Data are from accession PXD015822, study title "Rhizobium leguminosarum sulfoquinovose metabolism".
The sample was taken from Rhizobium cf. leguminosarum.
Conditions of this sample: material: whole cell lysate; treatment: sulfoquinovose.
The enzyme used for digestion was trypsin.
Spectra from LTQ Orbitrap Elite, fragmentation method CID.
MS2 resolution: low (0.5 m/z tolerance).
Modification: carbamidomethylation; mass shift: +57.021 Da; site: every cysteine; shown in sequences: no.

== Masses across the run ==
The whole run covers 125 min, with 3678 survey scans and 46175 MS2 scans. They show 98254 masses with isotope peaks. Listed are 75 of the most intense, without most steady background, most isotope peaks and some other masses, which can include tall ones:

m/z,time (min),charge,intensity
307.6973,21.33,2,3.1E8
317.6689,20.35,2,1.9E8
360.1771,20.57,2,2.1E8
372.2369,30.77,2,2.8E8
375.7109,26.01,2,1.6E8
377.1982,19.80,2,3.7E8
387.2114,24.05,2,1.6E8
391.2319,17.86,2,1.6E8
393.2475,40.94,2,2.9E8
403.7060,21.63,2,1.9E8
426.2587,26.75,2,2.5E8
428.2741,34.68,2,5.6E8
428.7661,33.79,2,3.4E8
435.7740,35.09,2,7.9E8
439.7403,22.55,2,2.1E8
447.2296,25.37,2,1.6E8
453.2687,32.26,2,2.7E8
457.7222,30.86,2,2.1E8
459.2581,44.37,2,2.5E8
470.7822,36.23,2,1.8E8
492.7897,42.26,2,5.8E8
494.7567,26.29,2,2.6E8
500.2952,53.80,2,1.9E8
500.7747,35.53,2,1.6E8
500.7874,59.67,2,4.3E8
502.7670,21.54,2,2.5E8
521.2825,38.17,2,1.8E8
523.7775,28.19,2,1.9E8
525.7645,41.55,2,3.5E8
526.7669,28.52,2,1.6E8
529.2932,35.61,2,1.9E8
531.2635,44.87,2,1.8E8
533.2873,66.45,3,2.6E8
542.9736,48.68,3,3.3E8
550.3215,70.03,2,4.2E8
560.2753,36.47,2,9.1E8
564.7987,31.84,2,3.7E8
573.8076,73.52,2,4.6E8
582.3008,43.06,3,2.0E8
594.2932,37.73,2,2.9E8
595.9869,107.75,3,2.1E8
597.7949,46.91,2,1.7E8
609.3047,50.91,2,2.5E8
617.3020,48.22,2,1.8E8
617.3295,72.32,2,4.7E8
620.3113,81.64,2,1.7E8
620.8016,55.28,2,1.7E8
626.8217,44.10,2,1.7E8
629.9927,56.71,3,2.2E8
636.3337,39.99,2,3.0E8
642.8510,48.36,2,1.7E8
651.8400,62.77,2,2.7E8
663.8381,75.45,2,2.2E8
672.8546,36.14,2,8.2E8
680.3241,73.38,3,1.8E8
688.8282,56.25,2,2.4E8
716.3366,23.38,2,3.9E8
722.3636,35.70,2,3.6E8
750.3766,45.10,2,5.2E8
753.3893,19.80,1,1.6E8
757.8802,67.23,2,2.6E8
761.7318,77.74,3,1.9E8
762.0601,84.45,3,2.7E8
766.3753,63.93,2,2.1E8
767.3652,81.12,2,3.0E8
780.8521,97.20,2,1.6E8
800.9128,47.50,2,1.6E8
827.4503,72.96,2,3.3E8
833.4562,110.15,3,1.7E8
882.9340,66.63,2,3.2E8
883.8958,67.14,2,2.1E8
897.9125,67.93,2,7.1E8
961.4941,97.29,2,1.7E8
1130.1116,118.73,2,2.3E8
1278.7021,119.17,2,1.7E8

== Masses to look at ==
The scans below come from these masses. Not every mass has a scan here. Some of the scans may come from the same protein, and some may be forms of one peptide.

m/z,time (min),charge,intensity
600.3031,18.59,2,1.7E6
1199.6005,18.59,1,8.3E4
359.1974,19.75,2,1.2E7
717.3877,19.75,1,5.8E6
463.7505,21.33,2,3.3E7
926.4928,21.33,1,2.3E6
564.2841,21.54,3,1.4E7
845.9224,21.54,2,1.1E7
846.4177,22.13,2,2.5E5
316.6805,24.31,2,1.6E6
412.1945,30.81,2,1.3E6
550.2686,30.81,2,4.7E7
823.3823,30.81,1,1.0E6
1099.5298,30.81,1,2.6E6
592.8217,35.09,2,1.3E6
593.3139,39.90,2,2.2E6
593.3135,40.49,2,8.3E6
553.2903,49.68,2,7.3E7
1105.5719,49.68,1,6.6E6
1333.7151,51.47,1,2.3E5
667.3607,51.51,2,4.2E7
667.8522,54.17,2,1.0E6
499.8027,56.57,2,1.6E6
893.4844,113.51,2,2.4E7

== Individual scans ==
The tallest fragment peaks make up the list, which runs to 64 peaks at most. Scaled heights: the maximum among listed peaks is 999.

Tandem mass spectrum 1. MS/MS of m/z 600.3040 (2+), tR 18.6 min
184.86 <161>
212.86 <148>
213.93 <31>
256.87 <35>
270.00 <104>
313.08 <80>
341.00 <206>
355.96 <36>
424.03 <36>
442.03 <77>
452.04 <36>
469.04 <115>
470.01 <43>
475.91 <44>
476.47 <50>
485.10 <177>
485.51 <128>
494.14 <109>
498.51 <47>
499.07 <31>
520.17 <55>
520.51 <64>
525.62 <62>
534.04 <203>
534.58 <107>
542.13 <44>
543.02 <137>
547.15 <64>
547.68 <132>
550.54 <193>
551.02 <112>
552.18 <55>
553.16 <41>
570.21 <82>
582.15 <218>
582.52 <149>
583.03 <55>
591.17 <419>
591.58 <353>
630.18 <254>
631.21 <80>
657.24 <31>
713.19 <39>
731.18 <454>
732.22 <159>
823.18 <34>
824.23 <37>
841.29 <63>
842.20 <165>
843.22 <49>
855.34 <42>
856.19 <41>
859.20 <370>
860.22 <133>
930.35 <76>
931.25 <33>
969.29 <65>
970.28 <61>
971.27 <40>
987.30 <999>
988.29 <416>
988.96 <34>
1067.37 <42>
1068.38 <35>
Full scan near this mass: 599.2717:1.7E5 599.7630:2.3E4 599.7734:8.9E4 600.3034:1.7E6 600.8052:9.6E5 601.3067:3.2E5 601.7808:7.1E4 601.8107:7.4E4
Annotated peaks: 442.03 -> y4, 543.02 -> y5 +T, 630.18 -> y6 +S, 731.18 -> y7 +T, 859.20 -> y8 +Q, 930.35 -> y9 +A, 987.30 -> y10 +G, 494.14 -> y10^2, 550.54 -> y11^2 +I, 212.86 -> b2 +VI, 270.00 -> b3 +G, 469.04 -> b5 +AQ, 570.21 -> b6 +T, 657.24 -> b7 +S, 1067.37 -> b11, 534.04 -> b11^2, 424.03 -> y4-18, 713.19 -> y7-18, 969.29 -> y10-18, 485.10 -> y10-18^2, 452.04 -> b5-17, 184.86 -> a2, 313.08 -> a4, 341.00 -> y3 or b4, 842.20 -> b9-17 or y8-17, 591.17 -> parent-18^2, 470.01 -> b5 iso1, 631.21 -> y6 iso1, 732.22 -> y7 iso1, 860.22 -> y8 iso1, 931.25 -> y9 iso1, 988.29 -> y10 iso1, 1068.38 -> b11 iso1
Plausible peptides:
1) VIGAQTSTTHAN, 99%

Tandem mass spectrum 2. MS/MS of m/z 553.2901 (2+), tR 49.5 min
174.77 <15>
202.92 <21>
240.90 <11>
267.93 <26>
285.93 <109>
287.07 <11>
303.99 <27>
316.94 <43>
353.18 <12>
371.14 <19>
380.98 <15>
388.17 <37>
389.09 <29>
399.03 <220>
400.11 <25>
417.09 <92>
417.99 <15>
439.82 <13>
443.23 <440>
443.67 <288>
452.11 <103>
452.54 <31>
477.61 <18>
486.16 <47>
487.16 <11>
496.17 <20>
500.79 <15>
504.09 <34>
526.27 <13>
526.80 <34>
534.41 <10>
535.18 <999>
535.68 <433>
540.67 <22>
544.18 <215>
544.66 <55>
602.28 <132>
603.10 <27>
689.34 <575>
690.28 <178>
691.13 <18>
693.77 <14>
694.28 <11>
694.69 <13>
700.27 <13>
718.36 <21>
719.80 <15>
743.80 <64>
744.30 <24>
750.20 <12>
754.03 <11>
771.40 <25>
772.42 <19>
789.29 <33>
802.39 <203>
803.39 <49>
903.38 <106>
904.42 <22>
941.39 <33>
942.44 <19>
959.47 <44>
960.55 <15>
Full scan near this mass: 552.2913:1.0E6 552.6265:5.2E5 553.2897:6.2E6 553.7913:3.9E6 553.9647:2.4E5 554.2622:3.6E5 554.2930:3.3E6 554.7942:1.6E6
Annotated peaks: 388.17 -> y4, 602.28 -> y6 +DV, 689.34 -> y7 +S, 802.39 -> y8 +I, 903.38 -> y9 +T, 452.11 -> y9^2, 202.92 -> b2 +DS, 303.99 -> b3 +T, 417.09 -> b4 +I, 504.09 -> b5 +S, 718.36 -> b7 +DV, 789.29 -> b8 +A, 959.47 -> b10 +GL, 443.23 -> y9-18^2, 285.93 -> b3-18, 399.03 -> b4-18, 486.16 -> b5-18, 771.40 -> b8-18, 941.39 -> b10-18, 544.18 -> parent-18^2, 417.99 -> b4 iso1, 487.16 -> b5-18 iso1, 603.10 -> y6 iso1, 690.28 -> y7 iso1, 803.39 -> y8 iso1, 904.42 -> y9 iso1, 942.44 -> b10-18 iso1, 960.55 -> b10 iso1
Plausible peptides:
1) DSTISDVAGLK, 99%

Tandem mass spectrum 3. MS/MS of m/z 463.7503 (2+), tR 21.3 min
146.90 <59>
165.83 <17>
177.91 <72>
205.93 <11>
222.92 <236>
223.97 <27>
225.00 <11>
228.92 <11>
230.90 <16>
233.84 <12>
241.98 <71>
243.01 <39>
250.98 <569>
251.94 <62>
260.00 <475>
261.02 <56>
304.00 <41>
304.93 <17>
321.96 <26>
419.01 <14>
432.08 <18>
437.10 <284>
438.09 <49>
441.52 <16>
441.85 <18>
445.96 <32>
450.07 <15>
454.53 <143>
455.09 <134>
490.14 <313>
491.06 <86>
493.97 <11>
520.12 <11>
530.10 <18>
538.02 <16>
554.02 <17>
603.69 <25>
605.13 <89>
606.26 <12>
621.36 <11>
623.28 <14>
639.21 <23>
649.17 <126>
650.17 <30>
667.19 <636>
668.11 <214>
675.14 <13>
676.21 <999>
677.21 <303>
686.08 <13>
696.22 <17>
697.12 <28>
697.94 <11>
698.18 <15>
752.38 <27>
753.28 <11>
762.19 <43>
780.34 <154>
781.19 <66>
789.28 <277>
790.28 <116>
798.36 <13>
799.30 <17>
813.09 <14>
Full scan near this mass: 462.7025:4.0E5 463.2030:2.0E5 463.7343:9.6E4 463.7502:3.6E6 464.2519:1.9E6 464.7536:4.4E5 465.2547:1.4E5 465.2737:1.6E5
Annotated peaks: 146.90 -> y1 +K, 260.00 -> y2 +L, 490.14 -> y4 +TE, 605.13 -> y5 +D, 676.21 -> y6 +A, 789.28 -> y7 +L, 250.98 -> b2 +HL, 321.96 -> b3 +A, 437.10 -> b4 +D, 667.19 -> b6 +TE, 780.34 -> b7 +L, 241.98 -> y2-18, 304.00 -> b3-18, 649.17 -> b6-18, 762.19 -> b7-18, 222.92 -> a2, 639.21 -> a6, 454.53 -> parent-18^2, 438.09 -> b4 iso1, 491.06 -> y4 iso1, 606.26 -> y5 iso1, 668.11 -> b6 iso1, 677.21 -> y6 iso1, 781.19 -> b7 iso1, 790.28 -> y7 iso1
Plausible peptides:
1) HLADTELK, 99%

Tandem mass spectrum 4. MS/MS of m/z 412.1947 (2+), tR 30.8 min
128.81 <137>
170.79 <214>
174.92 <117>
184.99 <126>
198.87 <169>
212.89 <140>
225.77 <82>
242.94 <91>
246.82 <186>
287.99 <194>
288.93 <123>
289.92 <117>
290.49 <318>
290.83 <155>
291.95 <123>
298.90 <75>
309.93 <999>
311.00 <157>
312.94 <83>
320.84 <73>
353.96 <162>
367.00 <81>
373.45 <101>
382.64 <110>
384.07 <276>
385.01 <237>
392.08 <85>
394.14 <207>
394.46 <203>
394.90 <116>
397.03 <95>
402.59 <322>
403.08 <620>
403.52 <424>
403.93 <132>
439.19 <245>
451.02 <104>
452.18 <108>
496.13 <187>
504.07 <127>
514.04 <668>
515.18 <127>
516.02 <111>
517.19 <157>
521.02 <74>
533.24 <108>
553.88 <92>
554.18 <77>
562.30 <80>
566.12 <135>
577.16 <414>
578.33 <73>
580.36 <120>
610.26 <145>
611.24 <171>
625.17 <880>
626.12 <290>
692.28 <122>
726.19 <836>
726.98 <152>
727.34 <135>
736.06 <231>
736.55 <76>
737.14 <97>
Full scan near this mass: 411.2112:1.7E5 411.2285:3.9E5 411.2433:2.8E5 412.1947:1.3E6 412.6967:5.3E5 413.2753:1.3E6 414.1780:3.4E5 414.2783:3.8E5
Annotated peaks: 309.93 -> y2 +YK, 439.19 -> y3 +E, 554.18 -> y4 +D, 625.17 -> y5 +A, 726.19 -> y6 +T, 198.87 -> b2 +PT, 514.04 -> b5 +ADE, 367.00 -> b4-18, 403.08 -> parent-18^2, 515.18 -> b5 iso1, 626.12 -> y5 iso1
Plausible peptides:
1) PTADEYK, 95%

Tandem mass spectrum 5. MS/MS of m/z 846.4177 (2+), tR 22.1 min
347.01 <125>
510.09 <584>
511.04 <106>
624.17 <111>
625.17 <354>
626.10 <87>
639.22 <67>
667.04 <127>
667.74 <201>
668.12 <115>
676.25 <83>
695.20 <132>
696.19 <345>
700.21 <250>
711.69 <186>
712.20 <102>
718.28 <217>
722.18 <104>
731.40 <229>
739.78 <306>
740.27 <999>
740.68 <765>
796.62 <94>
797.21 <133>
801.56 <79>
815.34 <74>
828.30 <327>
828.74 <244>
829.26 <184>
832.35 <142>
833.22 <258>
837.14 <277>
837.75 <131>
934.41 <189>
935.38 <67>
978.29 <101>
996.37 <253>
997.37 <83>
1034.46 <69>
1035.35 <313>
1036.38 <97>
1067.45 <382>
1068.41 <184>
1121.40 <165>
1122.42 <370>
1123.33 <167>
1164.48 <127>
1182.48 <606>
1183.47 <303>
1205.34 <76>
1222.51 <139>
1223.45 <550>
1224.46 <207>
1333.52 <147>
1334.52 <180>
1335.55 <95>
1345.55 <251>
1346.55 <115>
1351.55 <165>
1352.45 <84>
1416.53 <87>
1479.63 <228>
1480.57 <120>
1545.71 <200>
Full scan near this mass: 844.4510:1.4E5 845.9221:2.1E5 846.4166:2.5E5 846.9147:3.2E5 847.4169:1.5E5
Relative to scan 1, the neutral mass is about 492.23 Da heavier. The peaks in common include scan 1's b11. Shifted by that mass: that scan's y4 to 934.41 (y8 here), y5 to 1035.35 (y9 here), y6 to 1122.42 (y10 here), y7 to 1223.45 (y11 here), y8 to 1351.55 (y12 here).
Annotated peaks: 347.01 -> y3 +AEK, 510.09 -> y4 +Y, 625.17 -> y5 +N(deam), 696.19 -> y6 +A, 833.22 -> y7 +H, 934.41 -> y8 +T, 1035.35 -> y9 +T, 1122.42 -> y10 +S, 1223.45 -> y11 +T, 1351.55 -> y12 +Q, 676.25 -> y12^2, 711.69 -> y13^2 +A, 1479.63 -> y14 +G, 740.68 -> y14^2, 996.37 -> b10, 1067.45 -> b11 +A, 1182.48 -> b12 +N(deam), 1345.55 -> b13 +Y, 1416.53 -> b14 +A, 1545.71 -> b15 +E, 815.34 -> y7-18, 1205.34 -> y11-18, 1333.52 -> y12-18, 1334.52 -> y12-17, 731.40 -> y14-18^2, 639.22 -> b7-18, 1164.48 -> b12-18, 837.14 -> parent-18^2, 511.04 -> y4 iso1, 626.10 -> y5 iso1, 935.38 -> y8 iso1, 997.37 -> b10 iso1, 1036.38 -> y9 iso1, 1068.41 -> b11 iso1, 1123.33 -> y10 iso1, 1183.47 -> b12 iso1, 1224.46 -> y11 iso1, 1335.55 -> y12-17 iso1, 1346.55 -> b13 iso1, 1352.45 -> y12 iso1, 1480.57 -> y14 iso1
Plausible peptides:
1) VIGAQTSTTHAN(deam)YAEK, 98%

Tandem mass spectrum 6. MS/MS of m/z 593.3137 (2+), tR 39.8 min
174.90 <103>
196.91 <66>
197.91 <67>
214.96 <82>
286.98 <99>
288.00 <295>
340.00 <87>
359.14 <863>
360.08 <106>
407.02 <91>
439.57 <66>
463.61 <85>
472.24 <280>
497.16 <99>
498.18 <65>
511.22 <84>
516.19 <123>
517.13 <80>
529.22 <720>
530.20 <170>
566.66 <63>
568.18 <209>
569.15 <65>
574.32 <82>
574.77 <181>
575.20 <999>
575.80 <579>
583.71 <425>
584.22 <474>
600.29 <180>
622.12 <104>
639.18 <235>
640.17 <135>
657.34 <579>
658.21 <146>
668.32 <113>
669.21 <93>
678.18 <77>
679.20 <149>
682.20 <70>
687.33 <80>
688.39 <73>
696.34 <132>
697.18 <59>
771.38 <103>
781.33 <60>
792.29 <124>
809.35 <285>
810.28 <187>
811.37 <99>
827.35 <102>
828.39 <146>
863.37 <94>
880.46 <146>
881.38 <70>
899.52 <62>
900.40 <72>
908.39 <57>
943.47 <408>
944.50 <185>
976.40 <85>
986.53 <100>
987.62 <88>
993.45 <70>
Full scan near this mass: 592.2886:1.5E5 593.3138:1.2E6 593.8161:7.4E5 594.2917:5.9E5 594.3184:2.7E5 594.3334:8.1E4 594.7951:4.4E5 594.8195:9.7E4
Annotated peaks: 174.90 -> y1 +R, 288.00 -> y2 +I, 359.14 -> y3 +A, 472.24 -> y4 +I, 600.29 -> y6 +AG, 657.34 -> y7 +G, 771.38 -> y8 +N, 828.39 -> y9 +G, 943.47 -> y10 +N(deam), 827.35 -> b9, 340.00 -> b3-18, 568.18 -> b6-18, 639.18 -> b7-18, 809.35 -> b9-18, 993.45 -> b11-18, 511.22 -> y5-18 or b5-18, 529.22 -> y5 or b5, 584.22 -> parent-18^2, 360.08 -> y3 iso1, 658.21 -> y7 iso1, 944.50 -> y10 iso1
Plausible peptides:
1) EIN(deam)GNGAGIAIR, 98%

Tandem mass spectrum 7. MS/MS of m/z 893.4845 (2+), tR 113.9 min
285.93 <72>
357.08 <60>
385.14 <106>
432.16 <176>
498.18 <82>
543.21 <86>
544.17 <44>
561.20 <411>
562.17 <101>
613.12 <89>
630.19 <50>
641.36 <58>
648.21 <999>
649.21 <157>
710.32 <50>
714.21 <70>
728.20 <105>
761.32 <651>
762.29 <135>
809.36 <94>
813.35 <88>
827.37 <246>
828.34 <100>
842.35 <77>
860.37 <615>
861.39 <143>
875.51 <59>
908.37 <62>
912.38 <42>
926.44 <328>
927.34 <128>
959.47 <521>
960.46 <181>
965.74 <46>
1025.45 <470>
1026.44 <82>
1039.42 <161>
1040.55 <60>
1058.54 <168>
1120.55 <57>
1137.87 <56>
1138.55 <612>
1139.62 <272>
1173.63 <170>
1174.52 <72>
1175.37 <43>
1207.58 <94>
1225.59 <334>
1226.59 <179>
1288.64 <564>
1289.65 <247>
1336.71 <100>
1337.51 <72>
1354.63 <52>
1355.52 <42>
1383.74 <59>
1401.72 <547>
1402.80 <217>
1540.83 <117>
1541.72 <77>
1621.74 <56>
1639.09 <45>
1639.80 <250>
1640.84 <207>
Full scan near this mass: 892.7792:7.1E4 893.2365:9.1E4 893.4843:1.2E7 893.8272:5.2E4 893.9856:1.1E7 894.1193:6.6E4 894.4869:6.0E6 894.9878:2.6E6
Annotated peaks: 432.16 -> y3 +WVK, 561.20 -> y4 +E, 648.21 -> y5 +S, 761.32 -> y6 +L, 860.37 -> y7 +V, 959.47 -> y8 +V, 1058.54 -> y9 +V, 1173.63 -> y10 +D, 1288.64 -> y11 +D, 1401.72 -> y12 +I, 285.93 -> b3 +VDA, 385.14 -> b4 +V, 498.18 -> b5 +I, 613.12 -> b6 +D, 728.20 -> b7 +D, 827.37 -> b8 +V, 926.44 -> b9 +V, 1025.45 -> b10 +V, 1138.55 -> b11 +L, 1225.59 -> b12 +S, 1354.63 -> b13 +E, 1540.83 -> b14 +W, 1639.80 -> b15 +V, 543.21 -> y4-18, 630.19 -> y5-18, 842.35 -> y7-18, 1383.74 -> y12-18, 710.32 -> b7-18, 809.36 -> b8-18, 908.37 -> b9-18, 1120.55 -> b11-18, 1207.58 -> b12-18, 1336.71 -> b13-18, 1621.74 -> b15-18, 357.08 -> a4, 562.17 -> y4 iso1, 649.21 -> y5 iso1, 762.29 -> y6 iso1, 828.34 -> b8 iso1, 861.39 -> y7 iso1, 927.34 -> b9 iso1, 960.46 -> y8 iso1, 1026.44 -> b10 iso1, 1139.62 -> b11 iso1, 1174.52 -> y10 iso1, 1226.59 -> b12 iso1, 1289.65 -> y11 iso1, 1355.52 -> b13 iso1, 1402.80 -> y12 iso1, 1541.72 -> b14 iso1, 1640.84 -> b15 iso1
Plausible peptides:
1) VDAVIDDVVVLSEWVK, 99%

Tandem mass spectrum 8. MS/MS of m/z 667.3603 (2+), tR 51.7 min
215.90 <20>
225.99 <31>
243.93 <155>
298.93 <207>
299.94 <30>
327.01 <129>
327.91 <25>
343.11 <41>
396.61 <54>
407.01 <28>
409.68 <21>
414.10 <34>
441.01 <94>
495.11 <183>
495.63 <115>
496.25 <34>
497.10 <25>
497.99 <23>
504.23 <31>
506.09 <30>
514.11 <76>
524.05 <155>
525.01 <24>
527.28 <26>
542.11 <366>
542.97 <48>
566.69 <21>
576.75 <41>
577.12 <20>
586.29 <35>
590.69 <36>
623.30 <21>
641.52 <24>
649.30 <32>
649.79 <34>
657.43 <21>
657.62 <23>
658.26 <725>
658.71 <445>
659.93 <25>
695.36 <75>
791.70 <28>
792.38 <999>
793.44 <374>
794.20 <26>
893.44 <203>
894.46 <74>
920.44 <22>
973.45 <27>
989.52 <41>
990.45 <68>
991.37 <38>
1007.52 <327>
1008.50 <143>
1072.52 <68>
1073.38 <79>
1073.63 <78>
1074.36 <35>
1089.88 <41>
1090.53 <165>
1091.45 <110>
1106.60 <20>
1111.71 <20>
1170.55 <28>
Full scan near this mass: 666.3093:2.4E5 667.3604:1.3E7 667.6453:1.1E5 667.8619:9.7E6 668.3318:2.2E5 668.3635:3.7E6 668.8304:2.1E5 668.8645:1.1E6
Annotated peaks: 243.93 -> y2 +PK, 343.11 -> y3 +V, 414.10 -> y4 +A, 527.28 -> y5 +I, 695.36 -> y7 +PA, 792.38 -> y8 +P, 396.61 -> y8^2, 893.44 -> y9 +T, 1007.52 -> y10 +N, 504.23 -> y10^2, 327.01 -> b2 +YY, 441.01 -> b3 +N, 542.11 -> b4 +T, 920.44 -> b8, 991.37 -> b9 +A, 1090.53 -> b10 +V, 225.99 -> y2-18, 989.52 -> y10-18, 990.45 -> y10-17, 495.11 -> y10-18^2, 524.05 -> b4-18, 973.45 -> b9-18, 1072.52 -> b10-18, 1073.38 -> b10-17, 298.93 -> a2, 514.11 -> a4, 658.26 -> parent-18^2, 542.97 -> b4 iso1, 793.44 -> y8 iso1, 894.46 -> y9 iso1, 1008.50 -> y10 iso1, 1091.45 -> b10 iso1
Plausible peptides:
1) YYNTPPAIAVPK, 99%

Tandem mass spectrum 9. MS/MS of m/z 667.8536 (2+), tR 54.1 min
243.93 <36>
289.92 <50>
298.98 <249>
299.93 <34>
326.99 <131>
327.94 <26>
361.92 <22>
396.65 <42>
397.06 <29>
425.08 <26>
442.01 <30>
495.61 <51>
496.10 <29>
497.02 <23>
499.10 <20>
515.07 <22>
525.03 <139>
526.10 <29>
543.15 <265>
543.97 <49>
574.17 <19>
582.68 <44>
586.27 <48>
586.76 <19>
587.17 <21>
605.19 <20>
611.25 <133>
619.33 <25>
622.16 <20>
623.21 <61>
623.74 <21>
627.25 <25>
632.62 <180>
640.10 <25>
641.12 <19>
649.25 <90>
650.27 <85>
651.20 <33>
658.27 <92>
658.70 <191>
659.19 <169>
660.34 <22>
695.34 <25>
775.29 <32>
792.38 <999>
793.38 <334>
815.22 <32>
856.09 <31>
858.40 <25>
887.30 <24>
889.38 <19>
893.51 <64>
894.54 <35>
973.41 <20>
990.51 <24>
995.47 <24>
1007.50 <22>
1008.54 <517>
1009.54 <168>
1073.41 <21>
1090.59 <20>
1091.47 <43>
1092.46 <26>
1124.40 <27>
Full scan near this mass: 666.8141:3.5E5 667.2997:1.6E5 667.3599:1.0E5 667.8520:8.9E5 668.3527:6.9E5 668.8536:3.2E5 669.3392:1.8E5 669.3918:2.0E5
Compared with scan 8, this peptide measures about 0.99 Da heavier. Recurring here: that scan's b2, y7, y8, y8^2 and y9.
Annotated peaks: 695.34 -> y7, 792.38 -> y8 +P, 396.65 -> y8^2, 893.51 -> y9 +T, 1008.54 -> y10 +N(deam), 586.27 -> y11^2 +Y, 326.99 -> b2 +YY, 442.01 -> b3 +N(deam), 543.15 -> b4 +T, 640.10 -> b5 +P, 1091.47 -> b10, 990.51 -> y10-18, 425.08 -> b3-17, 525.03 -> b4-18, 622.16 -> b5-18, 623.21 -> b5-17, 1073.41 -> b10-18, 298.98 -> a2, 515.07 -> a4, 658.70 -> parent-18^2, 543.97 -> b4 iso1, 793.38 -> y8 iso1, 894.54 -> y9 iso1, 1009.54 -> y10 iso1, 1092.46 -> b10 iso1
Plausible peptides:
1) YYN(deam)TPPAIAVPK, 99%

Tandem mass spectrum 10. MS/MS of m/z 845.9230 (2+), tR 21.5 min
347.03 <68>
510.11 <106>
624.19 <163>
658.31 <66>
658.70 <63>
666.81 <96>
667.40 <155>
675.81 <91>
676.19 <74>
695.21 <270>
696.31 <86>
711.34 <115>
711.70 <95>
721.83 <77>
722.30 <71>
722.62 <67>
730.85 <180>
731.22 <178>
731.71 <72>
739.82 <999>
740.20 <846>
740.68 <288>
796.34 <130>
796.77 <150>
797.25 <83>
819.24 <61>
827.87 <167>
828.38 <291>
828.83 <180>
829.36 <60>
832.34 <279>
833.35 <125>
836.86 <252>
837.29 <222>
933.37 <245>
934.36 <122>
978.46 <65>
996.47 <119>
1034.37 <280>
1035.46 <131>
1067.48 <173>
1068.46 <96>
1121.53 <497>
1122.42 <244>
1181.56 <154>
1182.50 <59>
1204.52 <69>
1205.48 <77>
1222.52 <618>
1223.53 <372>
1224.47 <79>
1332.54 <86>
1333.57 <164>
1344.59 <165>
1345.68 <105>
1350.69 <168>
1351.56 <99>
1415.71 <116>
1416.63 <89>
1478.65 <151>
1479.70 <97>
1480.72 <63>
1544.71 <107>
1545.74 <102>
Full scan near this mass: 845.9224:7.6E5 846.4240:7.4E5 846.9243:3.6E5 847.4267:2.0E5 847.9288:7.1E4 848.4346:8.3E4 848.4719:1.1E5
Relative to scan 5, the neutral mass is about 0.99 Da lighter. The peaks in common include scan 5's b10, b11, y3, y4, y12^2 and y13^2.
Annotated peaks: 347.03 -> y3 +AEK, 510.11 -> y4 +Y, 624.19 -> y5 +N, 695.21 -> y6 +A, 832.34 -> y7 +H, 933.37 -> y8 +T, 1034.37 -> y9 +T, 1121.53 -> y10 +S, 1222.52 -> y11 +T, 1350.69 -> y12 +Q, 675.81 -> y12^2, 711.34 -> y13^2 +A, 1478.65 -> y14 +G, 739.82 -> y14^2, 796.34 -> y15^2 +I, 996.47 -> b10, 1067.48 -> b11 +A, 1181.56 -> b12 +N, 1344.59 -> b13 +Y, 1415.71 -> b14 +A, 1544.71 -> b15 +E, 1204.52 -> y11-18, 1205.48 -> y11-17, 1332.54 -> y12-18, 1333.57 -> y12-17, 978.46 -> b10-18, 836.86 -> parent-18^2, 696.31 -> y6 iso1, 833.35 -> y7 iso1, 934.36 -> y8 iso1, 1035.46 -> y9 iso1, 1068.46 -> b11 iso1, 1122.42 -> y10 iso1, 1182.50 -> b12 iso1, 1223.53 -> y11 iso1, 1345.68 -> b13 iso1, 1351.56 -> y12 iso1, 1416.63 -> b14 iso1, 1479.70 -> y14 iso1, 1545.74 -> b15 iso1
Plausible peptides:
1) VIGAQTSTTHANYAEK, 99%

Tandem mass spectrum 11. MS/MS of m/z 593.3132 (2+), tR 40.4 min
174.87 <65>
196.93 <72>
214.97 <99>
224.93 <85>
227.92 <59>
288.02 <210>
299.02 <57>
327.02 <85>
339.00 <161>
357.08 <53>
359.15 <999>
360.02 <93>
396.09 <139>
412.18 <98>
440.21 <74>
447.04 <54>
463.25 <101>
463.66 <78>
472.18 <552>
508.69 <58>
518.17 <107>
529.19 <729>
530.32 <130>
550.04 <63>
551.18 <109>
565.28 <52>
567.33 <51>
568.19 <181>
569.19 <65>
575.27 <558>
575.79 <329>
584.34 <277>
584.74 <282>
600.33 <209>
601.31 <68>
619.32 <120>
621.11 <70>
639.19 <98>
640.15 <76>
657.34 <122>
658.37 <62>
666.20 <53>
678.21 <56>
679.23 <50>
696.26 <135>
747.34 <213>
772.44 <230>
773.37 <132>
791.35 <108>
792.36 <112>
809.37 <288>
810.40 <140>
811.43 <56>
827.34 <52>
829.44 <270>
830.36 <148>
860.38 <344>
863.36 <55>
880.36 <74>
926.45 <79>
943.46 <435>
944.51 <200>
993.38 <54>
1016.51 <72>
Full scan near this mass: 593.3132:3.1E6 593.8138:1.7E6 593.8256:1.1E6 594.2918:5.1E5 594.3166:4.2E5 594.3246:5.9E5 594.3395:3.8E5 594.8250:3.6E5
Same precursor as scan 6. A modification may sit on another residue here, which would move the fragments between the two sites. Shared peaks include scan 6's b9, y2, y3, y4, y6, y7 and y10.
Annotated peaks: 288.02 -> y2 +IR, 359.15 -> y3 +A, 472.18 -> y4 +I, 600.33 -> y6 +AG, 657.34 -> y7 +G, 772.44 -> y8 +N(deam), 829.44 -> y9 +G, 943.46 -> y10 +N, 357.08 -> b3 +EIN, 529.19 -> b5 +GN(deam), 827.34 -> b9, 926.45 -> y10-17, 396.09 -> b4-18, 568.19 -> b6-18, 639.19 -> b7-18, 696.26 -> b8-18, 809.37 -> b9-18, 880.36 -> b10-18, 993.38 -> b11-18, 214.97 -> a2, 584.34 -> parent-18^2, 360.02 -> y3 iso1, 530.32 -> b5 iso1, 601.31 -> y6 iso1, 658.37 -> y7 iso1, 773.37 -> y8 iso1, 810.40 -> b9-18 iso1, 830.36 -> y9 iso1, 944.51 -> y10 iso1
Plausible peptides:
1) EINGN(deam)GAGIAIR, 70%

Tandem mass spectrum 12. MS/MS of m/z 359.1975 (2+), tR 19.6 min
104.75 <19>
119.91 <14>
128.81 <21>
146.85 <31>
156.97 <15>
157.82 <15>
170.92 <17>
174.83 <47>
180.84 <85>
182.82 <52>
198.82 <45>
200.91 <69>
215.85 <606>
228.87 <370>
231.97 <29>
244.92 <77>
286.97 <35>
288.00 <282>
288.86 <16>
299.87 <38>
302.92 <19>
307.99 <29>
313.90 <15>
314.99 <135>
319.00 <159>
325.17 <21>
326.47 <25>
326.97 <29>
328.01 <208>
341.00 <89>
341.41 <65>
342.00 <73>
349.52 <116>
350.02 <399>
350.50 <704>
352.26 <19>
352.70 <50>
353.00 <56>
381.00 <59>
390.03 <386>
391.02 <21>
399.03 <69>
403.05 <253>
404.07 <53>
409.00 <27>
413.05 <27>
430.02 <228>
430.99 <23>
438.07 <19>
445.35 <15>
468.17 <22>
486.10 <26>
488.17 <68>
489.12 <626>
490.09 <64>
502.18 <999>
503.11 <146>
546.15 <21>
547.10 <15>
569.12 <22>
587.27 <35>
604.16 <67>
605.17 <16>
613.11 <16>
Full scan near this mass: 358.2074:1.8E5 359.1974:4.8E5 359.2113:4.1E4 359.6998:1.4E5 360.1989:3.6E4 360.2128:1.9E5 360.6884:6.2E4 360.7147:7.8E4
Annotated peaks: 231.97 -> y2 +GR, 319.00 -> y3 +S, 390.03 -> y4 +A, 489.12 -> y5 +V, 604.16 -> y6 +D, 228.87 -> b2 +LD, 328.01 -> b3 +V, 399.03 -> b4 +A, 486.10 -> b5 +S, 381.00 -> b4-18, 468.17 -> b5-18, 200.91 -> a2, 350.50 -> parent-18^2, 391.02 -> y4 iso1, 490.09 -> y5 iso1, 605.17 -> y6 iso1
Plausible peptides:
1) LDVASGR, 99%

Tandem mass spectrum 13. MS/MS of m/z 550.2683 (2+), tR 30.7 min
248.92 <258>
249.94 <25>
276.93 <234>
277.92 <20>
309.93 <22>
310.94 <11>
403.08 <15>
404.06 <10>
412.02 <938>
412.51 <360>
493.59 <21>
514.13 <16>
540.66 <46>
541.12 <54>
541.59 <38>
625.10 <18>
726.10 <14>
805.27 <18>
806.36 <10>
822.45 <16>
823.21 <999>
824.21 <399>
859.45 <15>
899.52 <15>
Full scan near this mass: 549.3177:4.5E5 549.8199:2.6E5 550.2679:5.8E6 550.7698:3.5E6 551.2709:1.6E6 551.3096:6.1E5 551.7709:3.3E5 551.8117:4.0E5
Annotated peaks: 309.93 -> y2 +YK, 823.21 -> y7, 412.02 -> y7^2, 493.59 -> y8^2 +Y, 276.93 -> b2 +LY, 248.92 -> a2, 541.12 -> parent-18^2, 824.21 -> y7 iso1
Plausible peptides:
1) LYPTADEYK, 99%

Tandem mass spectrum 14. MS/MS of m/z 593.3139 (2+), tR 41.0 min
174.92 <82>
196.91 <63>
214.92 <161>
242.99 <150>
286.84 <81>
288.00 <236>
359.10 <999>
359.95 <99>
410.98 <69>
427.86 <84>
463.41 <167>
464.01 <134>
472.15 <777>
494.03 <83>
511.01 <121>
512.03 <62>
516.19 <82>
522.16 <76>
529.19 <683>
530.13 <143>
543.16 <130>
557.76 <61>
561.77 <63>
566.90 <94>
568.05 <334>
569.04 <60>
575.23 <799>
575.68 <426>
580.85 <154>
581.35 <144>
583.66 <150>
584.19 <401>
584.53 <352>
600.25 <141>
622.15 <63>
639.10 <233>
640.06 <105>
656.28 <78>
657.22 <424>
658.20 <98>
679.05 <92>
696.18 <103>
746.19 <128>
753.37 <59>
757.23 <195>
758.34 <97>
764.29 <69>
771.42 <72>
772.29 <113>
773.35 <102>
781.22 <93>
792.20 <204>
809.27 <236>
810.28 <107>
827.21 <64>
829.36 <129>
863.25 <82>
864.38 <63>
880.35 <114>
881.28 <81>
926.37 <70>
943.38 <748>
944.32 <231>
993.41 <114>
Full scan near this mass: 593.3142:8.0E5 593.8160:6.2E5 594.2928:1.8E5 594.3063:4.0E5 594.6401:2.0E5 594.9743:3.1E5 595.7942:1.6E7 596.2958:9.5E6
Same precursor as scan 6. A modification may sit on another residue here, which would move the fragments between the two sites. Shared peaks include that scan's b9, y1, y2, y3, y4, y6, y7 and y10.
Annotated peaks: 174.92 -> y1 +R, 288.00 -> y2 +I, 359.10 -> y3 +A, 472.15 -> y4 +I, 529.19 -> y5 +G, 600.25 -> y6 +A, 657.22 -> y7 +G, 772.29 -> y8 +N(deam), 829.36 -> y9 +G, 943.38 -> y10 +N, 242.99 -> b2 +EI, 827.21 -> b9, 926.37 -> y10-17, 511.01 -> b5-18, 568.05 -> b6-18, 639.10 -> b7-18, 696.18 -> b8-18, 809.27 -> b9-18, 880.35 -> b10-18, 993.41 -> b11-18, 214.92 -> a2, 584.19 -> parent-18^2, 359.95 -> y3 iso1, 530.13 -> y5 iso1, 640.06 -> b7-18 iso1, 658.20 -> y7 iso1, 944.32 -> y10 iso1
Plausible peptides:
1) EINGN(deam)GAGIAIR, 60%
2) EIN(deam)GNGAGIAIR, 30%

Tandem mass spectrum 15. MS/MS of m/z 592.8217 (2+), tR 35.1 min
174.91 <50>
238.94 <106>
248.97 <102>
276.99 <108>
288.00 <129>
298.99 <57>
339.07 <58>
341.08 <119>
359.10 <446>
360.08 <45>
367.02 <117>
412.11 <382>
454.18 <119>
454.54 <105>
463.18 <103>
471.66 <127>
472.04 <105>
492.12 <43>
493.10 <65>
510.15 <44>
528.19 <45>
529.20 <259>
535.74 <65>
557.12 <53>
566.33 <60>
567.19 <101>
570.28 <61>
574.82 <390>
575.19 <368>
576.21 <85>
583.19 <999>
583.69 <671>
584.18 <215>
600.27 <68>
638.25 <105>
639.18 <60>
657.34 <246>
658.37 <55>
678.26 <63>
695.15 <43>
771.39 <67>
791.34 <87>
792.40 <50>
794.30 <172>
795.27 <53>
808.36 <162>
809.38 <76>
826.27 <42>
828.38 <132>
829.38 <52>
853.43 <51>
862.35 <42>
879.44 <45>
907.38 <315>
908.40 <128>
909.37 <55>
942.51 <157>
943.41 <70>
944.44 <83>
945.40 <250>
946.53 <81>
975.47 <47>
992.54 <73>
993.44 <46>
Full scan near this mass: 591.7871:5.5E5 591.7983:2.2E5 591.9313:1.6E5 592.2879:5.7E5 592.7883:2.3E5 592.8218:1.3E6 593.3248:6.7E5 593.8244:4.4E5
Against scan 6, the neutral mass is about 0.98 Da lighter. Recurring here: scan 6's y1, y2, y3, y6, y7, y8 and y9.
Annotated peaks: 174.91 -> y1 +R, 288.00 -> y2 +I, 359.10 -> y3 +A, 529.20 -> y5 +GI, 600.27 -> y6 +A, 657.34 -> y7 +G, 771.39 -> y8 +N, 828.38 -> y9 +G, 942.51 -> y10 +N, 471.66 -> y10^2, 826.27 -> b9, 341.08 -> y3-18, 454.18 -> y4-18, 339.07 -> b3-18, 510.15 -> b5-18, 567.19 -> b6-18, 638.25 -> b7-18, 695.15 -> b8-18, 808.36 -> b9-18, 879.44 -> b10-18, 992.54 -> b11-18, 557.12 -> a6, 583.69 -> parent-18^2, 360.08 -> y3 iso1, 658.37 -> y7 iso1, 829.38 -> y9 iso1, 943.41 -> y10 iso1
Plausible peptides:
1) EINGNGAGIAIR, 99%

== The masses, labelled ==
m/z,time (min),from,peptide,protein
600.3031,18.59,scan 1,VIGAQTSTTHAN,Amino acid ABC transporter (A0A4V1P1K4)
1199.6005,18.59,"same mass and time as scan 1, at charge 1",VIGAQTSTTHAN,Amino acid ABC transporter (A0A4V1P1K4)
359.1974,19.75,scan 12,LDVASGR,Amino acid ABC transporter (A0A4V1P1K4)
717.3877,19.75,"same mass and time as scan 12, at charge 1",LDVASGR,Amino acid ABC transporter (A0A4V1P1K4)
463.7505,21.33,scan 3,HLADTELK,Amino acid ABC transporter (A0A4V1P1K4)
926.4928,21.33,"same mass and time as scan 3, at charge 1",HLADTELK,Amino acid ABC transporter (A0A4V1P1K4)
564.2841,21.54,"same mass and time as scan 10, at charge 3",VIGAQTSTTHANYAEK,Amino acid ABC transporter (A0A4V1P1K4)
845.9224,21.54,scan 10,VIGAQTSTTHANYAEK,Amino acid ABC transporter (A0A4V1P1K4)
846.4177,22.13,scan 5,VIGAQTSTTHAN(deam)YAEK,Amino acid ABC transporter (A0A4V1P1K4)
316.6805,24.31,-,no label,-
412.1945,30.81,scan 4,PTADEYK,Amino acid ABC transporter (A0A4V1P1K4)
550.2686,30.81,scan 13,LYPTADEYK,Amino acid ABC transporter (A0A4V1P1K4)
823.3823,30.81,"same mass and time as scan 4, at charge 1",PTADEYK,Amino acid ABC transporter (A0A4V1P1K4)
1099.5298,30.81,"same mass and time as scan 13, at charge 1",LYPTADEYK,Amino acid ABC transporter (A0A4V1P1K4)
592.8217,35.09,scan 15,EINGNGAGIAIR,Amino acid ABC transporter (A0A4V1P1K4)
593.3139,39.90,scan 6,EIN(deam)GNGAGIAIR,Amino acid ABC transporter (A0A4V1P1K4)
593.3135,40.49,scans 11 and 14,EINGN(deam)GAGIAIR (uncertain),"Amino acid ABC transporter (A0A4V1P1K4), if the peptide is right"
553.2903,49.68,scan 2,DSTISDVAGLK,Amino acid ABC transporter (A0A4V1P1K4)
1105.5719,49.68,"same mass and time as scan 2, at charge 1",DSTISDVAGLK,Amino acid ABC transporter (A0A4V1P1K4)
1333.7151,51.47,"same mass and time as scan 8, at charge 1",YYNTPPAIAVPK,Amino acid ABC transporter (A0A4V1P1K4)
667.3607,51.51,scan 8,YYNTPPAIAVPK,Amino acid ABC transporter (A0A4V1P1K4)
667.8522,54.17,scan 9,YYN(deam)TPPAIAVPK,Amino acid ABC transporter (A0A4V1P1K4)
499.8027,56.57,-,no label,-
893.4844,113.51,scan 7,VDAVIDDVVVLSEWVK,Amino acid ABC transporter (A0A4V1P1K4)

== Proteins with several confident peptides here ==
- Scans 1, 2, 3, 4, 5, 6, 7, 8, 9, 10, 12, 13, 14 and 15: 10 peptides of Amino acid ABC transporter (B5P46_20830, A0A4V1P1K4, Rhizobium leguminosarum). These scans cover residues 111-133, 136-191 and 209-220 of its 257 residues. Scan 11 may belong here too.